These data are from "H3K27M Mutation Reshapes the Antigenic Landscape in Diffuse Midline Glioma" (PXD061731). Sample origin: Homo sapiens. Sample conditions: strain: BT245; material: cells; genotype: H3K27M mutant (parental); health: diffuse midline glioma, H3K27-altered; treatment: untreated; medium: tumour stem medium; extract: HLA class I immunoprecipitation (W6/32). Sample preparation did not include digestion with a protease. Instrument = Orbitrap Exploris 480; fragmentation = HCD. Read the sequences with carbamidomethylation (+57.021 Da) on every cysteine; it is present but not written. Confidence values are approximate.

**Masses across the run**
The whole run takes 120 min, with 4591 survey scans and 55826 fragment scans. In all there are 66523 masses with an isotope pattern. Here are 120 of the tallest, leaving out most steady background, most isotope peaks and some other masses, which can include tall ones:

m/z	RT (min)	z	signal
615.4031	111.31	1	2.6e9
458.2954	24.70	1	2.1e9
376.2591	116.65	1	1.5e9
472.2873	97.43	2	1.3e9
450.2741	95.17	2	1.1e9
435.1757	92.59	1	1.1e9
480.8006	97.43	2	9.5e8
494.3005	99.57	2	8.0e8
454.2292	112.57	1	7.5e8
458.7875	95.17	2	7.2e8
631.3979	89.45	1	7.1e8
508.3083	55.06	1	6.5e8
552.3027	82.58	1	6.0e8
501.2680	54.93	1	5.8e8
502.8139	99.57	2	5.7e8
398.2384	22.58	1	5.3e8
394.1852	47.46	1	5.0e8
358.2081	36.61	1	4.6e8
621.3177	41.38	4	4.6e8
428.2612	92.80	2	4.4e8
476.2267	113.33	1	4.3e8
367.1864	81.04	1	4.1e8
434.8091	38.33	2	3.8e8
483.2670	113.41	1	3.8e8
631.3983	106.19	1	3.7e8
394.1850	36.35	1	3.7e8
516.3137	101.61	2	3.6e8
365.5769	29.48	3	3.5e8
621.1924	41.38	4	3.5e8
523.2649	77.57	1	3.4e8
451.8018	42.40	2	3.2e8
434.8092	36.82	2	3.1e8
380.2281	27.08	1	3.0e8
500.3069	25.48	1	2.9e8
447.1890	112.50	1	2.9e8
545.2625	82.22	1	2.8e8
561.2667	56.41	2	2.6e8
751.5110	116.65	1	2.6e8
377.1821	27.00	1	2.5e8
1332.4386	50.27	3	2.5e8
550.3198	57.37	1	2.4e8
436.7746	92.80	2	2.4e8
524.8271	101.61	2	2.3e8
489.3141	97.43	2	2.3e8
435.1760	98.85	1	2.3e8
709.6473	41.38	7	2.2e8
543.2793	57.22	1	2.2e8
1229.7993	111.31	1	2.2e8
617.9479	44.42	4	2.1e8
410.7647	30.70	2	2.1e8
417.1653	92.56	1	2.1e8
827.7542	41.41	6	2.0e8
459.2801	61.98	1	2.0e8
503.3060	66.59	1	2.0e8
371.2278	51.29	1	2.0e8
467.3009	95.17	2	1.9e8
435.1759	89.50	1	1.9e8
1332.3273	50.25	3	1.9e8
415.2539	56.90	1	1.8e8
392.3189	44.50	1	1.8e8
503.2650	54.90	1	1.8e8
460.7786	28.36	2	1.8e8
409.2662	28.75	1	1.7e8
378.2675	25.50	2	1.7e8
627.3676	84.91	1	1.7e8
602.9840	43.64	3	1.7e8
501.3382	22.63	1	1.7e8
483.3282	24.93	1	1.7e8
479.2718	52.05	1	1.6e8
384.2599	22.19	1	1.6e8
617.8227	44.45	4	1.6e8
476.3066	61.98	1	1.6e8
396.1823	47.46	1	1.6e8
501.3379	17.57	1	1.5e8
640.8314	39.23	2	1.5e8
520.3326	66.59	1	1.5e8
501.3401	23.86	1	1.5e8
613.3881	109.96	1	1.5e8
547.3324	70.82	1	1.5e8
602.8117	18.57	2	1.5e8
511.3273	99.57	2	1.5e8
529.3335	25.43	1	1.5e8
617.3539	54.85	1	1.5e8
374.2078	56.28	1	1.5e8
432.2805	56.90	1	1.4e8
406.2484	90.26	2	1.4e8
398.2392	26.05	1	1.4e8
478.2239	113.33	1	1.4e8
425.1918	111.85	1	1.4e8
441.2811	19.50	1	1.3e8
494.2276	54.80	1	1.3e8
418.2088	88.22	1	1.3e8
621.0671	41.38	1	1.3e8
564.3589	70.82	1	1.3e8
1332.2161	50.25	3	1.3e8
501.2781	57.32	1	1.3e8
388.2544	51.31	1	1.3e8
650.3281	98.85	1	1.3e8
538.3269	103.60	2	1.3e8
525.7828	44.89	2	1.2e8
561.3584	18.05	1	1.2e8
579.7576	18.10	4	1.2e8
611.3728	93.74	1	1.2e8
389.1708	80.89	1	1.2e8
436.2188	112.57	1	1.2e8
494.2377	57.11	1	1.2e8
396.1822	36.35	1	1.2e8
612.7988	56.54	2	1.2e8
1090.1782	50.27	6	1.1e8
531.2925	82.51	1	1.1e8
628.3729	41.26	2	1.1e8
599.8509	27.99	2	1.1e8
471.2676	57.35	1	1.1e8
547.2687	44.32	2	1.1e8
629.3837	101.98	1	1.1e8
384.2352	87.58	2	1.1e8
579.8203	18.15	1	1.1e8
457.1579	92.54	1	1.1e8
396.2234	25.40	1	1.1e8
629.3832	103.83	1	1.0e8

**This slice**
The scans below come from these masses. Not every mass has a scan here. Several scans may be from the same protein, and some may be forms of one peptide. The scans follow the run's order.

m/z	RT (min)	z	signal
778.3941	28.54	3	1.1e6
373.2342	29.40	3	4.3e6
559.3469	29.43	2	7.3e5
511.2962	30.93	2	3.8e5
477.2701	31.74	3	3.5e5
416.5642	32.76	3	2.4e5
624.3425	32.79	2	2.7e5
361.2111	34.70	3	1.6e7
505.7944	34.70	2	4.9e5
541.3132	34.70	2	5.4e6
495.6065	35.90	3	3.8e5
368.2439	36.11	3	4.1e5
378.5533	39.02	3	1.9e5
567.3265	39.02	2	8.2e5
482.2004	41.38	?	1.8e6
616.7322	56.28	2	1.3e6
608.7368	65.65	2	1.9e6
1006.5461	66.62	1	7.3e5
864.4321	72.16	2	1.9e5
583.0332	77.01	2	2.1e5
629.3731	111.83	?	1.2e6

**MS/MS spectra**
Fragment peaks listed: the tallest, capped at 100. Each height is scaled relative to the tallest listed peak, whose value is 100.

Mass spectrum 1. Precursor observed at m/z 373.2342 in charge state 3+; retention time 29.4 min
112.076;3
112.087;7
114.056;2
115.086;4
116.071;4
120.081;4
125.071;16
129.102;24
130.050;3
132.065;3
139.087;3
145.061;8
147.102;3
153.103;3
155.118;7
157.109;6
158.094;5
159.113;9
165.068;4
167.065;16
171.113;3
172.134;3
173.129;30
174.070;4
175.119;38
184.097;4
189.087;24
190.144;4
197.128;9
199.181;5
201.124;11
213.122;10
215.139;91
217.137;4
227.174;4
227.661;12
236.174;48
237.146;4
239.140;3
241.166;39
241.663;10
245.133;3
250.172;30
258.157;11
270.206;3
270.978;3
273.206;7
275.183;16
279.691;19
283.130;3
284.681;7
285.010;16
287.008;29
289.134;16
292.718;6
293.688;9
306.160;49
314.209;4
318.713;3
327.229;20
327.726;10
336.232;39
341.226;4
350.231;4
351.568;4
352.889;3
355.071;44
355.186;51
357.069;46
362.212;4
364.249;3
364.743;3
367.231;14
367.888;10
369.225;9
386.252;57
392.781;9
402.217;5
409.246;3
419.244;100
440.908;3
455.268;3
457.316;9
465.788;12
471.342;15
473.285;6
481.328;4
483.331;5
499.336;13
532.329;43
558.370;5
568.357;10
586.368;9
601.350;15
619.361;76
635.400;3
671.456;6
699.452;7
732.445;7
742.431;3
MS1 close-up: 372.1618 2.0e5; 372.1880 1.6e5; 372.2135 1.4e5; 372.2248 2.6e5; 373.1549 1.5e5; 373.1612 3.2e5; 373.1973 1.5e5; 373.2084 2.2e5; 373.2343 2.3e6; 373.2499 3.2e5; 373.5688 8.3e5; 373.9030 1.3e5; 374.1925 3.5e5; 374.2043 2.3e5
Interpretation: RTKLSLIMR
Certainty: high
What each peak is:
- 419.244: y(3)+
- 619.361: y(5)+
- 386.252: b(3)+
- 306.160: y(2)+
- 532.329: y(4)+
- 241.166: b(4)-H2O++
- 175.119: y(1)+
- 173.129: int(LS-CO)
- 250.172: b(4)++
- 289.134: y(2)-NH3+
- 601.350: y(5)-H2O+
- 471.342: a(4)+
- 367.231: prec-H2O+++
- 499.336: b(4)+
- 258.157: b(2)+
- 201.124: int(LS)
- 568.357: b(5)-H2O+
- 586.368: b(5)+
- 369.225: b(3)-NH3+
- 293.688: b(5)++
- 112.087: R-NH3 immonium
- 699.452: b(6)+
- 732.445: y(6)+
- 284.681: b(5)-H2O++
- 671.456: a(6)+
- 157.109: y(1)-H2O+
- 158.094: y(1)-NH3+
- 199.181: int(LI-CO)
- 402.217: y(3)-NH3+
- 558.370: a(5)+
- 217.137: int(IM-CO)
- 314.209: int(LSL)
- 341.226: b(6)-H2O++
- 350.231: b(6)++
- 227.174: int(LI)
- 481.328: b(4)-H2O+
- 245.133: int(IM)

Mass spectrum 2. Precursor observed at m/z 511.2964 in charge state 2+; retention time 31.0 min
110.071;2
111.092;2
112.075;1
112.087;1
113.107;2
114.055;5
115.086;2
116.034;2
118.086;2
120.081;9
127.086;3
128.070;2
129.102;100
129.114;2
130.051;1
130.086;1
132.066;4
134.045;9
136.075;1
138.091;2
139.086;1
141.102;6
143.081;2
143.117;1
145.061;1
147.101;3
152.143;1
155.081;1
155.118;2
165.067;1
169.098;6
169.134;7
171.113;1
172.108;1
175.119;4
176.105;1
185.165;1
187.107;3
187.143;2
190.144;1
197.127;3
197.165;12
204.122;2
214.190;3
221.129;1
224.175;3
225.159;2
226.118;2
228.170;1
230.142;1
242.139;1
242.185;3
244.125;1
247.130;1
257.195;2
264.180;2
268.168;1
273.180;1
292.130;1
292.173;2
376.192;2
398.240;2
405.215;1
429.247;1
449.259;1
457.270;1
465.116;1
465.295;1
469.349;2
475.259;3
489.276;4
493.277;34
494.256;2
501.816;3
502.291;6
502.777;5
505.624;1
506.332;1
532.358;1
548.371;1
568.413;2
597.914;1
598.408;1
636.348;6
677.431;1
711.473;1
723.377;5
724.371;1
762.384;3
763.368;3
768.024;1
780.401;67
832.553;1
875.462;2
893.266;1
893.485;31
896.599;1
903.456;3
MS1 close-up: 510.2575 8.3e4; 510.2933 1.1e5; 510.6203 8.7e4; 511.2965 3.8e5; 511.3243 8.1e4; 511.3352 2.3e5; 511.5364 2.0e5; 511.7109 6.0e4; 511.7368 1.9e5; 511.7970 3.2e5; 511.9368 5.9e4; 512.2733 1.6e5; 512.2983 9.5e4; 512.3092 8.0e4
Interpretation: KIGSFLSNR
Certainty: high
What each peak is:
- 780.401: y(7)+
- 893.485: y(8)+
- 120.081: F immonium
- 502.291: prec-H2O++
- 636.348: y(5)+
- 723.377: y(6)+
- 502.777: prec-NH3++
- 175.119: y(1)+
- 489.276: y(4)+
- 214.190: a(2)+
- 242.185: b(2)+
- 224.175: b(2)-H2O+
- 762.384: y(7)-H2O+
- 763.368: y(7)-NH3+
- 129.114: R immonium
- 376.192: y(3)+
- 225.159: b(2)-NH3+
- 875.462: y(8)-H2O+
- 292.130: int(GSF)
- 405.215: int(IGSF)
- 112.087: R-NH3 immonium

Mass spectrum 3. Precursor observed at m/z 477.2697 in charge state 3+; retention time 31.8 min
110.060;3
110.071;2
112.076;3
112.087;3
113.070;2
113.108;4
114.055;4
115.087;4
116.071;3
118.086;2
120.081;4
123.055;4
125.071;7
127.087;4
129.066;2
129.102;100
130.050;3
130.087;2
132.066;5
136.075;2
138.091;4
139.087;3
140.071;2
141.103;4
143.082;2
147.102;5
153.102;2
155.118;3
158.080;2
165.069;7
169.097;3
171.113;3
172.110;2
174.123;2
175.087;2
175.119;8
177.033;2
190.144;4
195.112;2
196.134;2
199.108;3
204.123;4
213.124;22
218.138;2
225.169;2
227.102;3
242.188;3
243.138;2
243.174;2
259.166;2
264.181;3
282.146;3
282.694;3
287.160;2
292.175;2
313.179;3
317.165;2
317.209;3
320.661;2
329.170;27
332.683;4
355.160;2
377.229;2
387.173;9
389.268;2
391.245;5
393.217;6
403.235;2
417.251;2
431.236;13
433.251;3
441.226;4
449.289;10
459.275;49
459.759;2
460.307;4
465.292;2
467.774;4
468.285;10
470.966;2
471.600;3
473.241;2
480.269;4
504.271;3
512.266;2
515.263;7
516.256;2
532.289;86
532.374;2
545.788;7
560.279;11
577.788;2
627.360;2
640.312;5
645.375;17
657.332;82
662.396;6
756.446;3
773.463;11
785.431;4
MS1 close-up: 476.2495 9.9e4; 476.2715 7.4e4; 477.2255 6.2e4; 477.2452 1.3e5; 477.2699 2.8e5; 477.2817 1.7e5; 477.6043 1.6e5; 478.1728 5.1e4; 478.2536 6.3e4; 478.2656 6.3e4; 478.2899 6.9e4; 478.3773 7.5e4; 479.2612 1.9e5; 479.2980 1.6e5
Interpretation: RLFDIKPEQQR
Certainty: high
What each peak is:
- 532.289: b(4)+
- 657.332: y(5)+
- 329.170: y(5)++
- 645.375: b(5)+
- 431.236: y(3)+
- 773.463: b(6)+
- 560.279: y(4)+
- 468.285: int(IKPE)
- 175.119: y(1)+
- 515.263: b(4)-NH3+
- 393.217: y(6)++
- 127.087: b(2)-NH3++
- 120.081: F immonium
- 785.431: y(6)+
- 112.087: R-NH3 immonium
- 199.108: int(PE-CO)
- 227.102: int(PE)
- 242.188: int(IK)
- 756.446: b(6)-NH3+
- 355.160: int(PEQ)
- 627.360: b(5)-H2O+
- 389.268: a(3)+

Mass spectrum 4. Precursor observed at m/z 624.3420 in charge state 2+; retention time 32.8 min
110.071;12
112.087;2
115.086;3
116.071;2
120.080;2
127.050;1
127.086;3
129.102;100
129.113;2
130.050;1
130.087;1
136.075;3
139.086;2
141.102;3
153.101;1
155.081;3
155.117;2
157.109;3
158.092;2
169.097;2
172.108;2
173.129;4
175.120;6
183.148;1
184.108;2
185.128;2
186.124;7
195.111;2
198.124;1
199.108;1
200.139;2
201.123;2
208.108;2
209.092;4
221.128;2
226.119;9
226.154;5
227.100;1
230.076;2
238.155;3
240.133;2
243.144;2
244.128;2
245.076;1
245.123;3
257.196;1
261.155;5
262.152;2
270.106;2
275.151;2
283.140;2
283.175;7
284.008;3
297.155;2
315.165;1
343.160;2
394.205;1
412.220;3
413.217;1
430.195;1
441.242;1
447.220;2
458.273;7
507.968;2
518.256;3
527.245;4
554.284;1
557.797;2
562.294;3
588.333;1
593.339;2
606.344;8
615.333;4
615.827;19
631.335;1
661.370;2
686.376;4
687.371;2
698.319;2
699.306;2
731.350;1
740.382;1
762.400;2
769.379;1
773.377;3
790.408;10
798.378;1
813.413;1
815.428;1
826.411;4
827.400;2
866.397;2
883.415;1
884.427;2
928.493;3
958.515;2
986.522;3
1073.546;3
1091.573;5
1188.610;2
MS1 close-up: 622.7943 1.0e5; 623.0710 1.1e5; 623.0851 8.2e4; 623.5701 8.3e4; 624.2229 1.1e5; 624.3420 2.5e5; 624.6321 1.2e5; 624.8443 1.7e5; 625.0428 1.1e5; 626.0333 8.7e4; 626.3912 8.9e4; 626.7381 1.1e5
Interpretation: RYLEVEPVSR
Certainty: high
What each peak is:
- 615.827: prec-NH3++
- 790.408: b(6)+
- 458.273: y(4)+
- 175.120: y(1)+
- 1091.573: y(9)+
- 615.333: prec-H2O++
- 686.376: y(6)+
- 1073.546: b(9)+
- 562.294: b(4)+
- 986.522: b(8)+
- 773.377: b(6)-NH3+
- 928.493: y(8)+
- 157.109: y(1)-H2O+
- 245.123: y(2)-NH3+
- 136.075: Y immonium
- 661.370: b(5)+
- 112.087: R-NH3 immonium
- 129.113: a(1)+
- 158.092: y(1)-NH3+
- 262.152: y(2)+
- 815.428: y(7)+
- 441.242: y(4)-NH3+

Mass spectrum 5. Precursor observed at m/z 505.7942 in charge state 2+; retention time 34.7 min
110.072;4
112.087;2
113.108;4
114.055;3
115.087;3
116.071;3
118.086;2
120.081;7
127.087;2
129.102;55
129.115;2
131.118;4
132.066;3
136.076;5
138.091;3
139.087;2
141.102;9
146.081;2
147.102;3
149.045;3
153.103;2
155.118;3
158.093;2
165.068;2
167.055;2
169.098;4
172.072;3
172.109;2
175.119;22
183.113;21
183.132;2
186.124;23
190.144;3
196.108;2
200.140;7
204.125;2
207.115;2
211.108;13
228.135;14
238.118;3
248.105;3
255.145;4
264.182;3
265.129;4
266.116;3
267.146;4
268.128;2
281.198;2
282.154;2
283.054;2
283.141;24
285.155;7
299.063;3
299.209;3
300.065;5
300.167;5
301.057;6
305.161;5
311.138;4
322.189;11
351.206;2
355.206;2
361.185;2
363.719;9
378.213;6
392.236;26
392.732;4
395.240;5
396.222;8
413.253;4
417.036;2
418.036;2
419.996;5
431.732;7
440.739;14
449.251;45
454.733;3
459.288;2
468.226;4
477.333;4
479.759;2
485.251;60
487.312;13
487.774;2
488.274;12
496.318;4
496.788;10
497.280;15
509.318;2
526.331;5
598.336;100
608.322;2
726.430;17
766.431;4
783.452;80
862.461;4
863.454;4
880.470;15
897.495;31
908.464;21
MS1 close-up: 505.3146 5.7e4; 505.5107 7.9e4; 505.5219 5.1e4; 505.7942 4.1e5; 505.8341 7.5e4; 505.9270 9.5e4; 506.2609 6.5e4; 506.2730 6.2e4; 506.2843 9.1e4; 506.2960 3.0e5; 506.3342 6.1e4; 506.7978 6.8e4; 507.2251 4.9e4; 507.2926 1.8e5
Interpretation: LNGKIYFR
Certainty: high
What each peak is:
- 598.336: y(4)+
- 783.452: y(6)+
- 485.251: y(3)+
- 449.251: y(7)++
- 897.495: y(7)+
- 186.124: int(GK)
- 175.119: y(1)+
- 726.430: y(5)+
- 497.280: prec-NH3++
- 880.470: y(7)-NH3+
- 228.135: b(2)+
- 440.739: y(7)-NH3++
- 211.108: b(2)-NH3+
- 322.189: y(2)+
- 496.788: prec-H2O++
- 363.719: y(5)++
- 396.222: b(4)-NH3+
- 200.140: a(2)+
- 285.155: b(3)+
- 120.081: F immonium
- 136.076: Y immonium
- 305.161: y(2)-NH3+
- 526.331: b(5)+
- 300.167: int(NGK)
- 395.240: b(4)-H2O+
- 468.226: y(3)-NH3+
- 267.146: b(3)-H2O+
- 311.138: int(YF)
- 766.431: y(6)-NH3+
- 413.253: b(4)+
- 172.072: int(NG)
- 299.209: int(GKI)
- 129.115: R immonium
- 268.128: b(3)-NH3+
- 355.206: y(5)-NH3++
- 112.087: R-NH3 immonium
- 158.093: y(1)-NH3+

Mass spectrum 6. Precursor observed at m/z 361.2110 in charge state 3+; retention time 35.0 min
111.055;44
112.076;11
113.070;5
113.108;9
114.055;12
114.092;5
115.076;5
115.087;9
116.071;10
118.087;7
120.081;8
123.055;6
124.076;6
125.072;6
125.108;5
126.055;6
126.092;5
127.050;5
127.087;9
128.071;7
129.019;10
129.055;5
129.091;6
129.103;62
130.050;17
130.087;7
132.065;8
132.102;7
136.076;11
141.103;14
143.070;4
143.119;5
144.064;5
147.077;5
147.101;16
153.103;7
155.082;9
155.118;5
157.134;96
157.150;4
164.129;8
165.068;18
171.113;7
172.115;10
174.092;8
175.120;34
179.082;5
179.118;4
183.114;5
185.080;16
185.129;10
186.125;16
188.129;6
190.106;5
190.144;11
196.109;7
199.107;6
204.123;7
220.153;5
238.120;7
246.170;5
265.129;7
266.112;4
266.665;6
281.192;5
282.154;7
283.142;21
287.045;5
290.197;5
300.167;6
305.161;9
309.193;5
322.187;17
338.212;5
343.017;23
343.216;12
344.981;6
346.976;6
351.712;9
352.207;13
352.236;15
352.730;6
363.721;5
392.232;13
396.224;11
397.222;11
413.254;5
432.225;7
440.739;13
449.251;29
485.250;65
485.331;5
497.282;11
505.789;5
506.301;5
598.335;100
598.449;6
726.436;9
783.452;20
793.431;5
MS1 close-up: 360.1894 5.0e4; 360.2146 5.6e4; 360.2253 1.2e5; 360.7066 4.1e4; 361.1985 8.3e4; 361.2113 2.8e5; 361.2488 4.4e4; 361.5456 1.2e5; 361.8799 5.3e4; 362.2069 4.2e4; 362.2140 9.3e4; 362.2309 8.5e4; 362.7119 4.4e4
Relative to scan 5, this peptide measures about 71.04 Da heavier. Shared peaks include scan 5's y(1)+, y(2)+, y(3)+, y(4)+, y(5)+, y(5)++, y(6)+ and y(7)++.
Interpretation: ALNGKIYFR
Certainty: high
What each peak is:
- 598.335: y(4)+
- 157.134: a(2)+
- 485.250: y(3)+
- 175.120: y(1)+
- 449.251: y(7)++
- 783.452: y(6)+
- 322.187: y(2)+
- 392.232: y(6)++
- 440.739: y(7)-NH3++
- 136.076: Y immonium
- 497.282: y(8)-NH3++
- 185.129: b(2)+
- 726.436: y(5)+
- 305.161: y(2)-NH3+
- 120.081: F immonium
- 300.167: int(NGK)
- 413.254: int(LNGK)
- 363.721: y(5)++
- 505.789: y(8)++

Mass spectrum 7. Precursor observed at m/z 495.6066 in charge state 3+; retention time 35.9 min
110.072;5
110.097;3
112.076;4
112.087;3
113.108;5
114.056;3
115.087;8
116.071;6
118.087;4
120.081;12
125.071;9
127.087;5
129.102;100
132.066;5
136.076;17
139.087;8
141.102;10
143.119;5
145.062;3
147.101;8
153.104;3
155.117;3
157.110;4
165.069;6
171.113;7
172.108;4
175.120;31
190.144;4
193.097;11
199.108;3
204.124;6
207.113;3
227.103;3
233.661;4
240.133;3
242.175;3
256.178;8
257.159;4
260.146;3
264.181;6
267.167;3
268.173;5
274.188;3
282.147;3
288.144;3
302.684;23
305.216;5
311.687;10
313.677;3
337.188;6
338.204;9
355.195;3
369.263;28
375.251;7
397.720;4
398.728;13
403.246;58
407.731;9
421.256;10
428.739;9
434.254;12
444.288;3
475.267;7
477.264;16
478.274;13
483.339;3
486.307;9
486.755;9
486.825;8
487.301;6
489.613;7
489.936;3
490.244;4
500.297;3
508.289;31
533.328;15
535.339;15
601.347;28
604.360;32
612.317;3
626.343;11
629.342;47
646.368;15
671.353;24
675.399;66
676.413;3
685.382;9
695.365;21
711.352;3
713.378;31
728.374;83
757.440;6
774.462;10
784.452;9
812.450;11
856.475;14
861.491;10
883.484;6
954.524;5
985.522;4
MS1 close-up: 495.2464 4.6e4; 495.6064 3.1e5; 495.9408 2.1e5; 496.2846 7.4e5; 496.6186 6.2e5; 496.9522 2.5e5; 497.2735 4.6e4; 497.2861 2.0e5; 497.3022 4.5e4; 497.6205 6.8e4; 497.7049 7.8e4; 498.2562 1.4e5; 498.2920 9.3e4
Interpretation: RVFPEKGYSFVR
Certainty: high
What each peak is:
- 728.374: y(6)+
- 403.246: b(3)+
- 629.342: b(5)+
- 508.289: y(4)+
- 175.120: y(1)+
- 601.347: a(5)+
- 671.353: y(5)+
- 136.076: Y immonium
- 856.475: y(7)+
- 398.728: b(7)-H2O++
- 120.081: b(2)-NH3++
- 421.256: y(3)+
- 407.731: b(7)++
- 428.739: y(7)++
- 256.178: b(2)+
- 375.251: a(3)+
- 757.440: b(6)+
- 985.522: y(8)+
- 257.159: y(2)-NH3+
- 157.110: y(1)-H2O+
- 711.352: y(6)-NH3+
- 489.936: prec-NH3+++
- 112.087: R-NH3 immonium
- 274.188: y(2)+
- 612.317: b(5)-NH3+
- 500.297: b(4)+

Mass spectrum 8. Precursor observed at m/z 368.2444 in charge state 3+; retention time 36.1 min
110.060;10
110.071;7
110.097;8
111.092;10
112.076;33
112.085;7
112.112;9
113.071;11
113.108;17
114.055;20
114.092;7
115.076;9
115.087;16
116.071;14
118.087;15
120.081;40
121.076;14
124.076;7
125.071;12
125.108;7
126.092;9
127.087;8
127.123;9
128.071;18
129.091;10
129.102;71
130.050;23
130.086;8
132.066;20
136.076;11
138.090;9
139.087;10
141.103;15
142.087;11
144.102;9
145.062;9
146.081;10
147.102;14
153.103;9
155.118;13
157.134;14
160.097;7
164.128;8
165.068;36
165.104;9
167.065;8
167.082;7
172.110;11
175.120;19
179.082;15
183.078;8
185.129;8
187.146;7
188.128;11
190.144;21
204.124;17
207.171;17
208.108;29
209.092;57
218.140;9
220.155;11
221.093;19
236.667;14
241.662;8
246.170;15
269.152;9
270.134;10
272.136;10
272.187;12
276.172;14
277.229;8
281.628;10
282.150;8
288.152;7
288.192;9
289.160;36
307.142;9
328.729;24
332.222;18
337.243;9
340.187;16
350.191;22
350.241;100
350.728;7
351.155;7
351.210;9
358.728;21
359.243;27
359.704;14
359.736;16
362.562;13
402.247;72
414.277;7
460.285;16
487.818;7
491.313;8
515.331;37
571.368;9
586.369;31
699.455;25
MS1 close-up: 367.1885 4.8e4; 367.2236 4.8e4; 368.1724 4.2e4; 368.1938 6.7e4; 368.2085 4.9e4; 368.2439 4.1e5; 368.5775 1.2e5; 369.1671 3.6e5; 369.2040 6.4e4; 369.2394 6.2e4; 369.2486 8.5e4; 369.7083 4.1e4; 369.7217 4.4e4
Interpretation: KFKLALINR
Certainty: fairly high
What each peak is:
- 402.247: y(3)+
- 120.081: F immonium
- 515.331: y(4)+
- 289.160: y(2)+
- 586.369: y(5)+
- 699.455: y(6)+
- 175.120: y(1)+
- 276.172: b(2)+
- 362.562: prec-NH3+++
- 272.136: y(2)-NH3+
- 571.368: b(5)-NH3+
- 487.818: y(8)++
- 414.277: y(7)++

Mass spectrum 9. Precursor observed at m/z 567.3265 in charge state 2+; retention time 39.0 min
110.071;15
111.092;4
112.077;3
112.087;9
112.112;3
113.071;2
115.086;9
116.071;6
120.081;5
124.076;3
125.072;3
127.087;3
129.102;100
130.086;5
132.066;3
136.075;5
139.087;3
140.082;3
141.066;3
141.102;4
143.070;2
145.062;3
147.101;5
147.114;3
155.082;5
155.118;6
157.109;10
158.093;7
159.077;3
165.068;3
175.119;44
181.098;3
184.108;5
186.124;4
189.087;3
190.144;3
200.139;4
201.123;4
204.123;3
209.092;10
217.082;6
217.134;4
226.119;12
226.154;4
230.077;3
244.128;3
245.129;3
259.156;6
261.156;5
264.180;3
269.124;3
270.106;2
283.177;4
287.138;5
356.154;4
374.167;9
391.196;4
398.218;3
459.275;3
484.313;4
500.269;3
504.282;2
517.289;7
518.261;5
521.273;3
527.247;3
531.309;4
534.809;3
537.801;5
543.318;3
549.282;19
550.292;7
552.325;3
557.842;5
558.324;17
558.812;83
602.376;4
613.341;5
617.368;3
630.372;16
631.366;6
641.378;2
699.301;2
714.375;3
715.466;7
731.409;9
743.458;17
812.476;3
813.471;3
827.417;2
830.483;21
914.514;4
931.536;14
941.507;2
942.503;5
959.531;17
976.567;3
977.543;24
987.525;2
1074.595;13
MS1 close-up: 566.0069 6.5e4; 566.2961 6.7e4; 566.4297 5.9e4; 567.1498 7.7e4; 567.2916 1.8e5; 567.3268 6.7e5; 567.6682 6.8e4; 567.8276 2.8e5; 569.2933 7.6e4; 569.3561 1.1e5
Interpretation: RFVNLISER
Certainty: high
What each peak is:
- 558.812: prec-NH3++
- 175.119: y(1)+
- 977.543: y(8)+
- 830.483: b(7)+
- 558.324: prec-H2O++
- 959.531: b(8)+
- 743.458: b(6)+
- 630.372: b(5)+
- 931.536: a(8)+
- 157.109: y(1)-H2O+
- 112.087: R-NH3 immonium
- 374.167: y(3)-NH3+
- 731.409: y(6)+
- 715.466: a(6)+
- 158.093: y(1)-NH3+
- 517.289: b(4)+
- 217.082: int(SE)
- 287.138: y(2)-NH3+
- 120.081: F immonium
- 613.341: b(5)-NH3+
- 942.503: b(8)-NH3+
- 602.376: a(5)+
- 391.196: y(3)+
- 201.123: int(IS)
- 617.368: y(5)+
- 189.087: int(SE-CO)
- 244.128: y(4)-NH3++
- 813.471: b(7)-NH3+
- 812.476: b(7)-H2O+
- 714.375: y(6)-NH3+
- 500.269: b(4)-NH3+
- 504.282: y(4)+

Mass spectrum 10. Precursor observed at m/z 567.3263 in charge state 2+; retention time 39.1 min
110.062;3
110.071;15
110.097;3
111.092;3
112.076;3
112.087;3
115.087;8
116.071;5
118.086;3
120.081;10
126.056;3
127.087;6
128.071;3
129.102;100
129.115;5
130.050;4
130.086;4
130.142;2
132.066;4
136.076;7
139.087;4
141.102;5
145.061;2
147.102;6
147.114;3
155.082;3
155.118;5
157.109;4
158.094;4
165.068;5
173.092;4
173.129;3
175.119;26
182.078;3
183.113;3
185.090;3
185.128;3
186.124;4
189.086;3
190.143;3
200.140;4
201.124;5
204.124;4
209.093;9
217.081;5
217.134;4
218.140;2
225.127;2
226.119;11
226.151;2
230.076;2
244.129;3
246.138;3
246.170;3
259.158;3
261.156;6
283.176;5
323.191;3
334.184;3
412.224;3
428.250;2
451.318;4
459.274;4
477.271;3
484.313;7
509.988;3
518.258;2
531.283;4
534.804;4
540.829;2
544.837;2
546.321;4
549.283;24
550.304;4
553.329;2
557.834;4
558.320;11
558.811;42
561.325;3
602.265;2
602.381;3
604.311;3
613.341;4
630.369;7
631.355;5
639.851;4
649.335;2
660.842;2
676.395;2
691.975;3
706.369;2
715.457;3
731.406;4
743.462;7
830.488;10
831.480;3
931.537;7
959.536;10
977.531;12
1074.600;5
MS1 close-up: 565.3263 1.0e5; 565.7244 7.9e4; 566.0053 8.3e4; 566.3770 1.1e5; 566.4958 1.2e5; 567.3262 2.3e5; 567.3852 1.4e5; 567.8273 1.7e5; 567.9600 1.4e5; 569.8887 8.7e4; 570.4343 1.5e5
The same precursor as scan 9 and at about the same time. The peaks in common include that scan's b(5)+, b(6)+, b(7)+, b(8)+, y(1)+, y(6)+ and y(8)+.
Interpretation: RFVNLISER
Certainty: fairly high
What each peak is:
- 558.811: prec-NH3++
- 175.119: y(1)+
- 977.531: y(8)+
- 558.320: prec-H2O++
- 959.536: b(8)+
- 830.488: b(7)+
- 120.081: F immonium
- 931.537: a(8)+
- 743.462: b(6)+
- 630.369: b(5)+
- 129.115: a(1)+
- 613.341: b(5)-NH3+
- 157.109: y(1)-H2O+
- 731.406: y(6)+
- 158.094: y(1)-NH3+
- 112.087: R-NH3 immonium
- 244.129: y(4)-NH3++
- 602.381: a(5)+
- 428.250: int(NLIS)

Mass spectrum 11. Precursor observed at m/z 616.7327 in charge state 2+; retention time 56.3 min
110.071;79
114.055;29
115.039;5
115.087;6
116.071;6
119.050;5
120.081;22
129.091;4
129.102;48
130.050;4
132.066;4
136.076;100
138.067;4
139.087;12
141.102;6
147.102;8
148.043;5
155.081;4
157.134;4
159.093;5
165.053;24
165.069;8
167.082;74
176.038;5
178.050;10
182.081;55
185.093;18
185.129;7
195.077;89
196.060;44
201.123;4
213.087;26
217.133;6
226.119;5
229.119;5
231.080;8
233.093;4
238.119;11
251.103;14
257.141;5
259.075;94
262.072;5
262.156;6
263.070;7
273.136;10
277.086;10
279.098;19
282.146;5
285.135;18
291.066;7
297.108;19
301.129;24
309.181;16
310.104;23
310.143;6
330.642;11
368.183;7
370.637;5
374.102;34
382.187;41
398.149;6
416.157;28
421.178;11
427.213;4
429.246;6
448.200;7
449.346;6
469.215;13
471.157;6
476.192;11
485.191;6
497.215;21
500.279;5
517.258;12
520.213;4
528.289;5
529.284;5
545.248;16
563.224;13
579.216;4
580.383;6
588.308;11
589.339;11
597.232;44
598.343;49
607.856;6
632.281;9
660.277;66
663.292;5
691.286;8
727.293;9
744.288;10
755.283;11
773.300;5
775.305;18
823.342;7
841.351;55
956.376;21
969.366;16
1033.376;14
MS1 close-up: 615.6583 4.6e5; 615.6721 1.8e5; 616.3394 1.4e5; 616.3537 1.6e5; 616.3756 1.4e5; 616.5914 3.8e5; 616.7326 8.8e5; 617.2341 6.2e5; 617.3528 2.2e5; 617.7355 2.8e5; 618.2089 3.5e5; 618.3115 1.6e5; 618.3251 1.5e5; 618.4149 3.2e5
Interpretation: EM(+15.99)DPFHYDY
Certainty: high
What each peak is:
- 136.076: Y immonium
- 259.075: b(2)-H2O+
- 110.071: H immonium
- 660.277: int(PFHYD)
- 182.081: y(1)+
- 841.351: y(6)+
- 597.232: y(4)+
- 382.187: int(PFH)
- 374.102: b(3)-H2O+
- 416.157: int(HYD)
- 213.087: b(2)-CH4SO+
- 120.081: F immonium
- 956.376: y(7)+
- 497.215: int(DPFH)
- 279.098: y(2)-H2O+
- 297.108: y(2)+
- 545.248: int(PFHY)
- 1033.376: b(8)-H2O+
- 563.224: int(FHYD)
- 421.178: y(6)++
- 755.283: b(6)-H2O+
- 277.086: b(2)+
- 744.288: y(5)+
- 448.200: int(FHY)
- 823.342: y(6)-H2O+
- 471.157: b(4)-H2O+
- 773.300: b(6)+
- 579.216: y(4)-H2O+

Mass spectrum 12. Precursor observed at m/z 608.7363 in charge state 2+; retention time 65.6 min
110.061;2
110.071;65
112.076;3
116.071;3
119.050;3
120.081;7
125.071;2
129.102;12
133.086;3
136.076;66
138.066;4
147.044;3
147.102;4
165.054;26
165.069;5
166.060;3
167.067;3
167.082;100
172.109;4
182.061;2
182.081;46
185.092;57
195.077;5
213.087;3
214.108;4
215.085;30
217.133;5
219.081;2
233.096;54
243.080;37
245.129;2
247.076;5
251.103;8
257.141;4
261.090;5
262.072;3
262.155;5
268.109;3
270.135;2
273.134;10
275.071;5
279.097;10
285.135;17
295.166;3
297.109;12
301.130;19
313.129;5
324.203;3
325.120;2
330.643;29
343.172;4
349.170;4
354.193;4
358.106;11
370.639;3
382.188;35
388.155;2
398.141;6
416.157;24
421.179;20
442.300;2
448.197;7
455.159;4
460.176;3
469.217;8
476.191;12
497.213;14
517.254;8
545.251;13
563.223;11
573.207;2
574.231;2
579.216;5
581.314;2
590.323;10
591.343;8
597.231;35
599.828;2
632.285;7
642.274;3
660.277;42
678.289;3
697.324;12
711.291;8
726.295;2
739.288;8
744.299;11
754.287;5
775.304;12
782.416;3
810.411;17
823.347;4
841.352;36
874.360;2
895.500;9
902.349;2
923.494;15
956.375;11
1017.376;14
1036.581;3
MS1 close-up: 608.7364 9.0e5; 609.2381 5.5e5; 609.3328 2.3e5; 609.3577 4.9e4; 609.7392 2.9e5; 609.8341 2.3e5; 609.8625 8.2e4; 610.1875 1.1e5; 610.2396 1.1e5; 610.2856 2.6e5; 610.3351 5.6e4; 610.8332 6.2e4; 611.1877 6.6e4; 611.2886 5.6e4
Relative to scan 11, this peptide measures about 15.99 Da lighter. The peaks in common include that scan's y(1)+, y(2)+, y(4)+, y(5)+, y(6)+, y(6)++ and y(7)+. Moved by the same mass: that scan's b(2)+ to 261.090.
Interpretation: EMDPFHYDY
Certainty: high
What each peak is:
- 136.076: Y immonium
- 110.071: H immonium
- 233.096: a(2)+
- 182.081: y(1)+
- 660.277: int(PFHYD)
- 243.080: b(2)-H2O+
- 841.352: y(6)+
- 382.188: int(PFH)
- 597.231: y(4)+
- 416.157: int(HYD)
- 421.179: y(6)++
- 497.213: int(DPFH)
- 1017.376: b(8)-H2O+
- 545.251: int(PFHY)
- 297.109: y(2)+
- 744.299: y(5)+
- 563.223: int(FHYD)
- 358.106: b(3)-H2O+
- 956.375: y(7)+
- 279.097: y(2)-H2O+
- 739.288: b(6)-H2O+
- 120.081: F immonium
- 448.197: int(FHY)
- 579.216: y(4)-H2O+
- 261.090: b(2)+
- 823.347: y(6)-H2O+
- 455.159: b(4)-H2O+
- 460.176: y(3)+
- 902.349: b(7)-H2O+
- 726.295: y(5)-H2O+

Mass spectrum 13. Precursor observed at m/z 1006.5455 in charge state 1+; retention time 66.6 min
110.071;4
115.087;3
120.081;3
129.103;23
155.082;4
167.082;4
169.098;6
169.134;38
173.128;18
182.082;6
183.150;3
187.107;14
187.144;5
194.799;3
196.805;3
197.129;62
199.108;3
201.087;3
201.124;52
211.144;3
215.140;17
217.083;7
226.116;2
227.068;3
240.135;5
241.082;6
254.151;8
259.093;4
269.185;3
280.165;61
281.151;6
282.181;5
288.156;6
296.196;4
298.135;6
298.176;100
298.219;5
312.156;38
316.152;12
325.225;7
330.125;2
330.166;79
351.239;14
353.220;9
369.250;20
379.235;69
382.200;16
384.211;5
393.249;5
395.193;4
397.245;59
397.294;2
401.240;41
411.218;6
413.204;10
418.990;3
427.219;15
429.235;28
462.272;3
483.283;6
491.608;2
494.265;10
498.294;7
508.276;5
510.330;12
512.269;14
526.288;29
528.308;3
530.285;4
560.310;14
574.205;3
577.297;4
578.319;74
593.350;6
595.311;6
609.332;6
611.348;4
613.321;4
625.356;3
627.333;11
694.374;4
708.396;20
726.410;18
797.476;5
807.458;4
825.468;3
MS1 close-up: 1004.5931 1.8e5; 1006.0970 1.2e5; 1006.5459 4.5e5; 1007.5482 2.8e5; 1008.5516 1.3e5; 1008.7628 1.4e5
Interpretation: ITDVPVTVY
Certainty: high
What each peak is:
- 298.176: int(PVT)
- 330.166: b(3)+
- 578.319: y(5)+
- 280.165: int(PVT-H2O)
- 397.245: int(VPVT)
- 401.240: a(4)+
- 312.156: int(DVP)
- 526.288: b(5)+
- 429.235: b(4)+
- 708.396: b(7)-H2O+
- 726.410: b(7)+
- 215.140: b(2)+
- 382.200: y(3)+
- 560.310: y(5)-H2O+
- 316.152: int(TDV)
- 413.204: int(TDVP)
- 498.294: a(5)+
- 281.151: y(2)+
- 182.082: y(1)+
- 797.476: a(8)+
- 508.276: b(5)-H2O+
- 187.144: a(2)+
- 296.196: int(VPV)
- 807.458: b(8)-H2O+
- 625.356: b(6)+
- 825.468: b(8)+

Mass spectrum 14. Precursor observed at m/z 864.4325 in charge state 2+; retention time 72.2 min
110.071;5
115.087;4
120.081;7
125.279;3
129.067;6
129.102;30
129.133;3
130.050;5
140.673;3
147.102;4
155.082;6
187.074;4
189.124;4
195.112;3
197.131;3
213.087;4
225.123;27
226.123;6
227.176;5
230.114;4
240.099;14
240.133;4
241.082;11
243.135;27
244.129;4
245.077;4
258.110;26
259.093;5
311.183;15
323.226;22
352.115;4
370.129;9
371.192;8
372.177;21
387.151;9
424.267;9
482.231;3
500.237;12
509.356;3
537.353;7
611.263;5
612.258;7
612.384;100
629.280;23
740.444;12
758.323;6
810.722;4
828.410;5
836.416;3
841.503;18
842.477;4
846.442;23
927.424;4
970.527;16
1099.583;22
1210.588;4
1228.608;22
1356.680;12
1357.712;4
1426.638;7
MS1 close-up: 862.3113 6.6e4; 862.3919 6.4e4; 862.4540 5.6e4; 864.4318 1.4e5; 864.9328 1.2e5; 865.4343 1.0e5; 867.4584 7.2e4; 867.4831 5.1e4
Interpretation: (+42.01)-SLEQEEETQPGRLLG
Certainty: fairly high
What each peak is:
- 612.384: y(6)+
- 225.123: b(2)-H2O+
- 243.135: b(2)+
- 258.110: int(EQ)
- 629.280: b(5)+
- 1099.583: y(10)+
- 372.177: b(3)+
- 970.527: y(9)+
- 311.183: int(PGR)
- 240.099: int(EQ-H2O)
- 740.444: y(7)+
- 500.237: b(4)+
- 1356.680: y(12)+
- 241.082: int(EE-H2O)
- 387.151: int(EQE)
- 424.267: int(PGRL)
- 371.192: int(LEQ)
- 1426.638: b(12)+
- 537.353: int(PGRLL)
- 612.258: b(5)-NH3+
- 155.082: int(PG)
- 758.323: b(6)+
- 259.093: int(EE)
- 130.050: b(1)+
- 227.176: int(LL)
- 189.124: y(2)+
- 230.114: int(TQ)
- 482.231: b(4)-H2O+

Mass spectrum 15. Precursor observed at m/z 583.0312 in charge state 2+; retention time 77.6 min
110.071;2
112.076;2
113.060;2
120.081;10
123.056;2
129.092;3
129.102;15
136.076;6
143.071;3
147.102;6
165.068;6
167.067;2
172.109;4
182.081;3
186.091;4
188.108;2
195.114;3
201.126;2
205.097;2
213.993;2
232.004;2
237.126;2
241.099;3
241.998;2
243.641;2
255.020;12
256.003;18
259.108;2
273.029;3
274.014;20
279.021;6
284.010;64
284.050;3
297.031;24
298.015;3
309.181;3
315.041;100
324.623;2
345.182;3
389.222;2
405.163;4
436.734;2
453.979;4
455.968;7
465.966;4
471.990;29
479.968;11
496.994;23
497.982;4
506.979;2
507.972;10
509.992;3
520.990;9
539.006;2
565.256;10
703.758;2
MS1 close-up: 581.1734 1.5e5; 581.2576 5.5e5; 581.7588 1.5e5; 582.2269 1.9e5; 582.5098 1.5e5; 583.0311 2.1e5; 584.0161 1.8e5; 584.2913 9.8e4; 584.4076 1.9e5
Interpretation: not identified

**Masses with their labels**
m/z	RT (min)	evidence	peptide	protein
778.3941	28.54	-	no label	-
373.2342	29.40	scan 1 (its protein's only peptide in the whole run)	RTKLSLIMR	FMR1 (rests on one peptide)
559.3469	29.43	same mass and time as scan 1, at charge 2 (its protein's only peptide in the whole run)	RTKLSLIMR	FMR1 (rests on one peptide)
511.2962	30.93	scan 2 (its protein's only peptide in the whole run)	KIGSFLSNR	CEP43 (rests on one peptide)
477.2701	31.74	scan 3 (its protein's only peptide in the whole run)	RLFDIKPEQQR	POP4 (rests on one peptide)
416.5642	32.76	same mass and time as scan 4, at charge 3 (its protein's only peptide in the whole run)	RYLEVEPVSR	ERG28 (rests on one peptide)
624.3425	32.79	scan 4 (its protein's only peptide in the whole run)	RYLEVEPVSR	ERG28 (rests on one peptide)
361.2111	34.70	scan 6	ALNGKIYFR	RPF2
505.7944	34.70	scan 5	LNGKIYFR	RPF2
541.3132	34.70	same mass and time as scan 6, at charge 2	ALNGKIYFR	RPF2
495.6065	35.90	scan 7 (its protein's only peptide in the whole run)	RVFPEKGYSFVR	TIAL1 (rests on one peptide)
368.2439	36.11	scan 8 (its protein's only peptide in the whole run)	KFKLALINR	COPA (rests on one peptide)
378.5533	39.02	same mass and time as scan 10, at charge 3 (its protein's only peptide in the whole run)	RFVNLISER	LAS1L (rests on one peptide)
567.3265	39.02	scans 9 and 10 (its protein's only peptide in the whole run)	RFVNLISER	LAS1L (rests on one peptide)
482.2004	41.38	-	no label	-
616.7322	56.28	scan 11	EM(+15.99)DPFHYDY	FXYD6
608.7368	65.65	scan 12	EMDPFHYDY	FXYD6
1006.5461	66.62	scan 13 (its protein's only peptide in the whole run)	ITDVPVTVY	FAM229B (rests on one peptide)
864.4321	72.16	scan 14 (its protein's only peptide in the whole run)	(+42.01)-SLEQEEETQPGRLLG	SFXN4 (rests on one peptide)
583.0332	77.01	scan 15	no label	-
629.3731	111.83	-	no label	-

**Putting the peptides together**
- Scans 5 and 6: 2 peptides of Ribosome production factor 2 homolog (RPF2, Q9H7B2). These scans cover residues 188-196 of its 306 residues.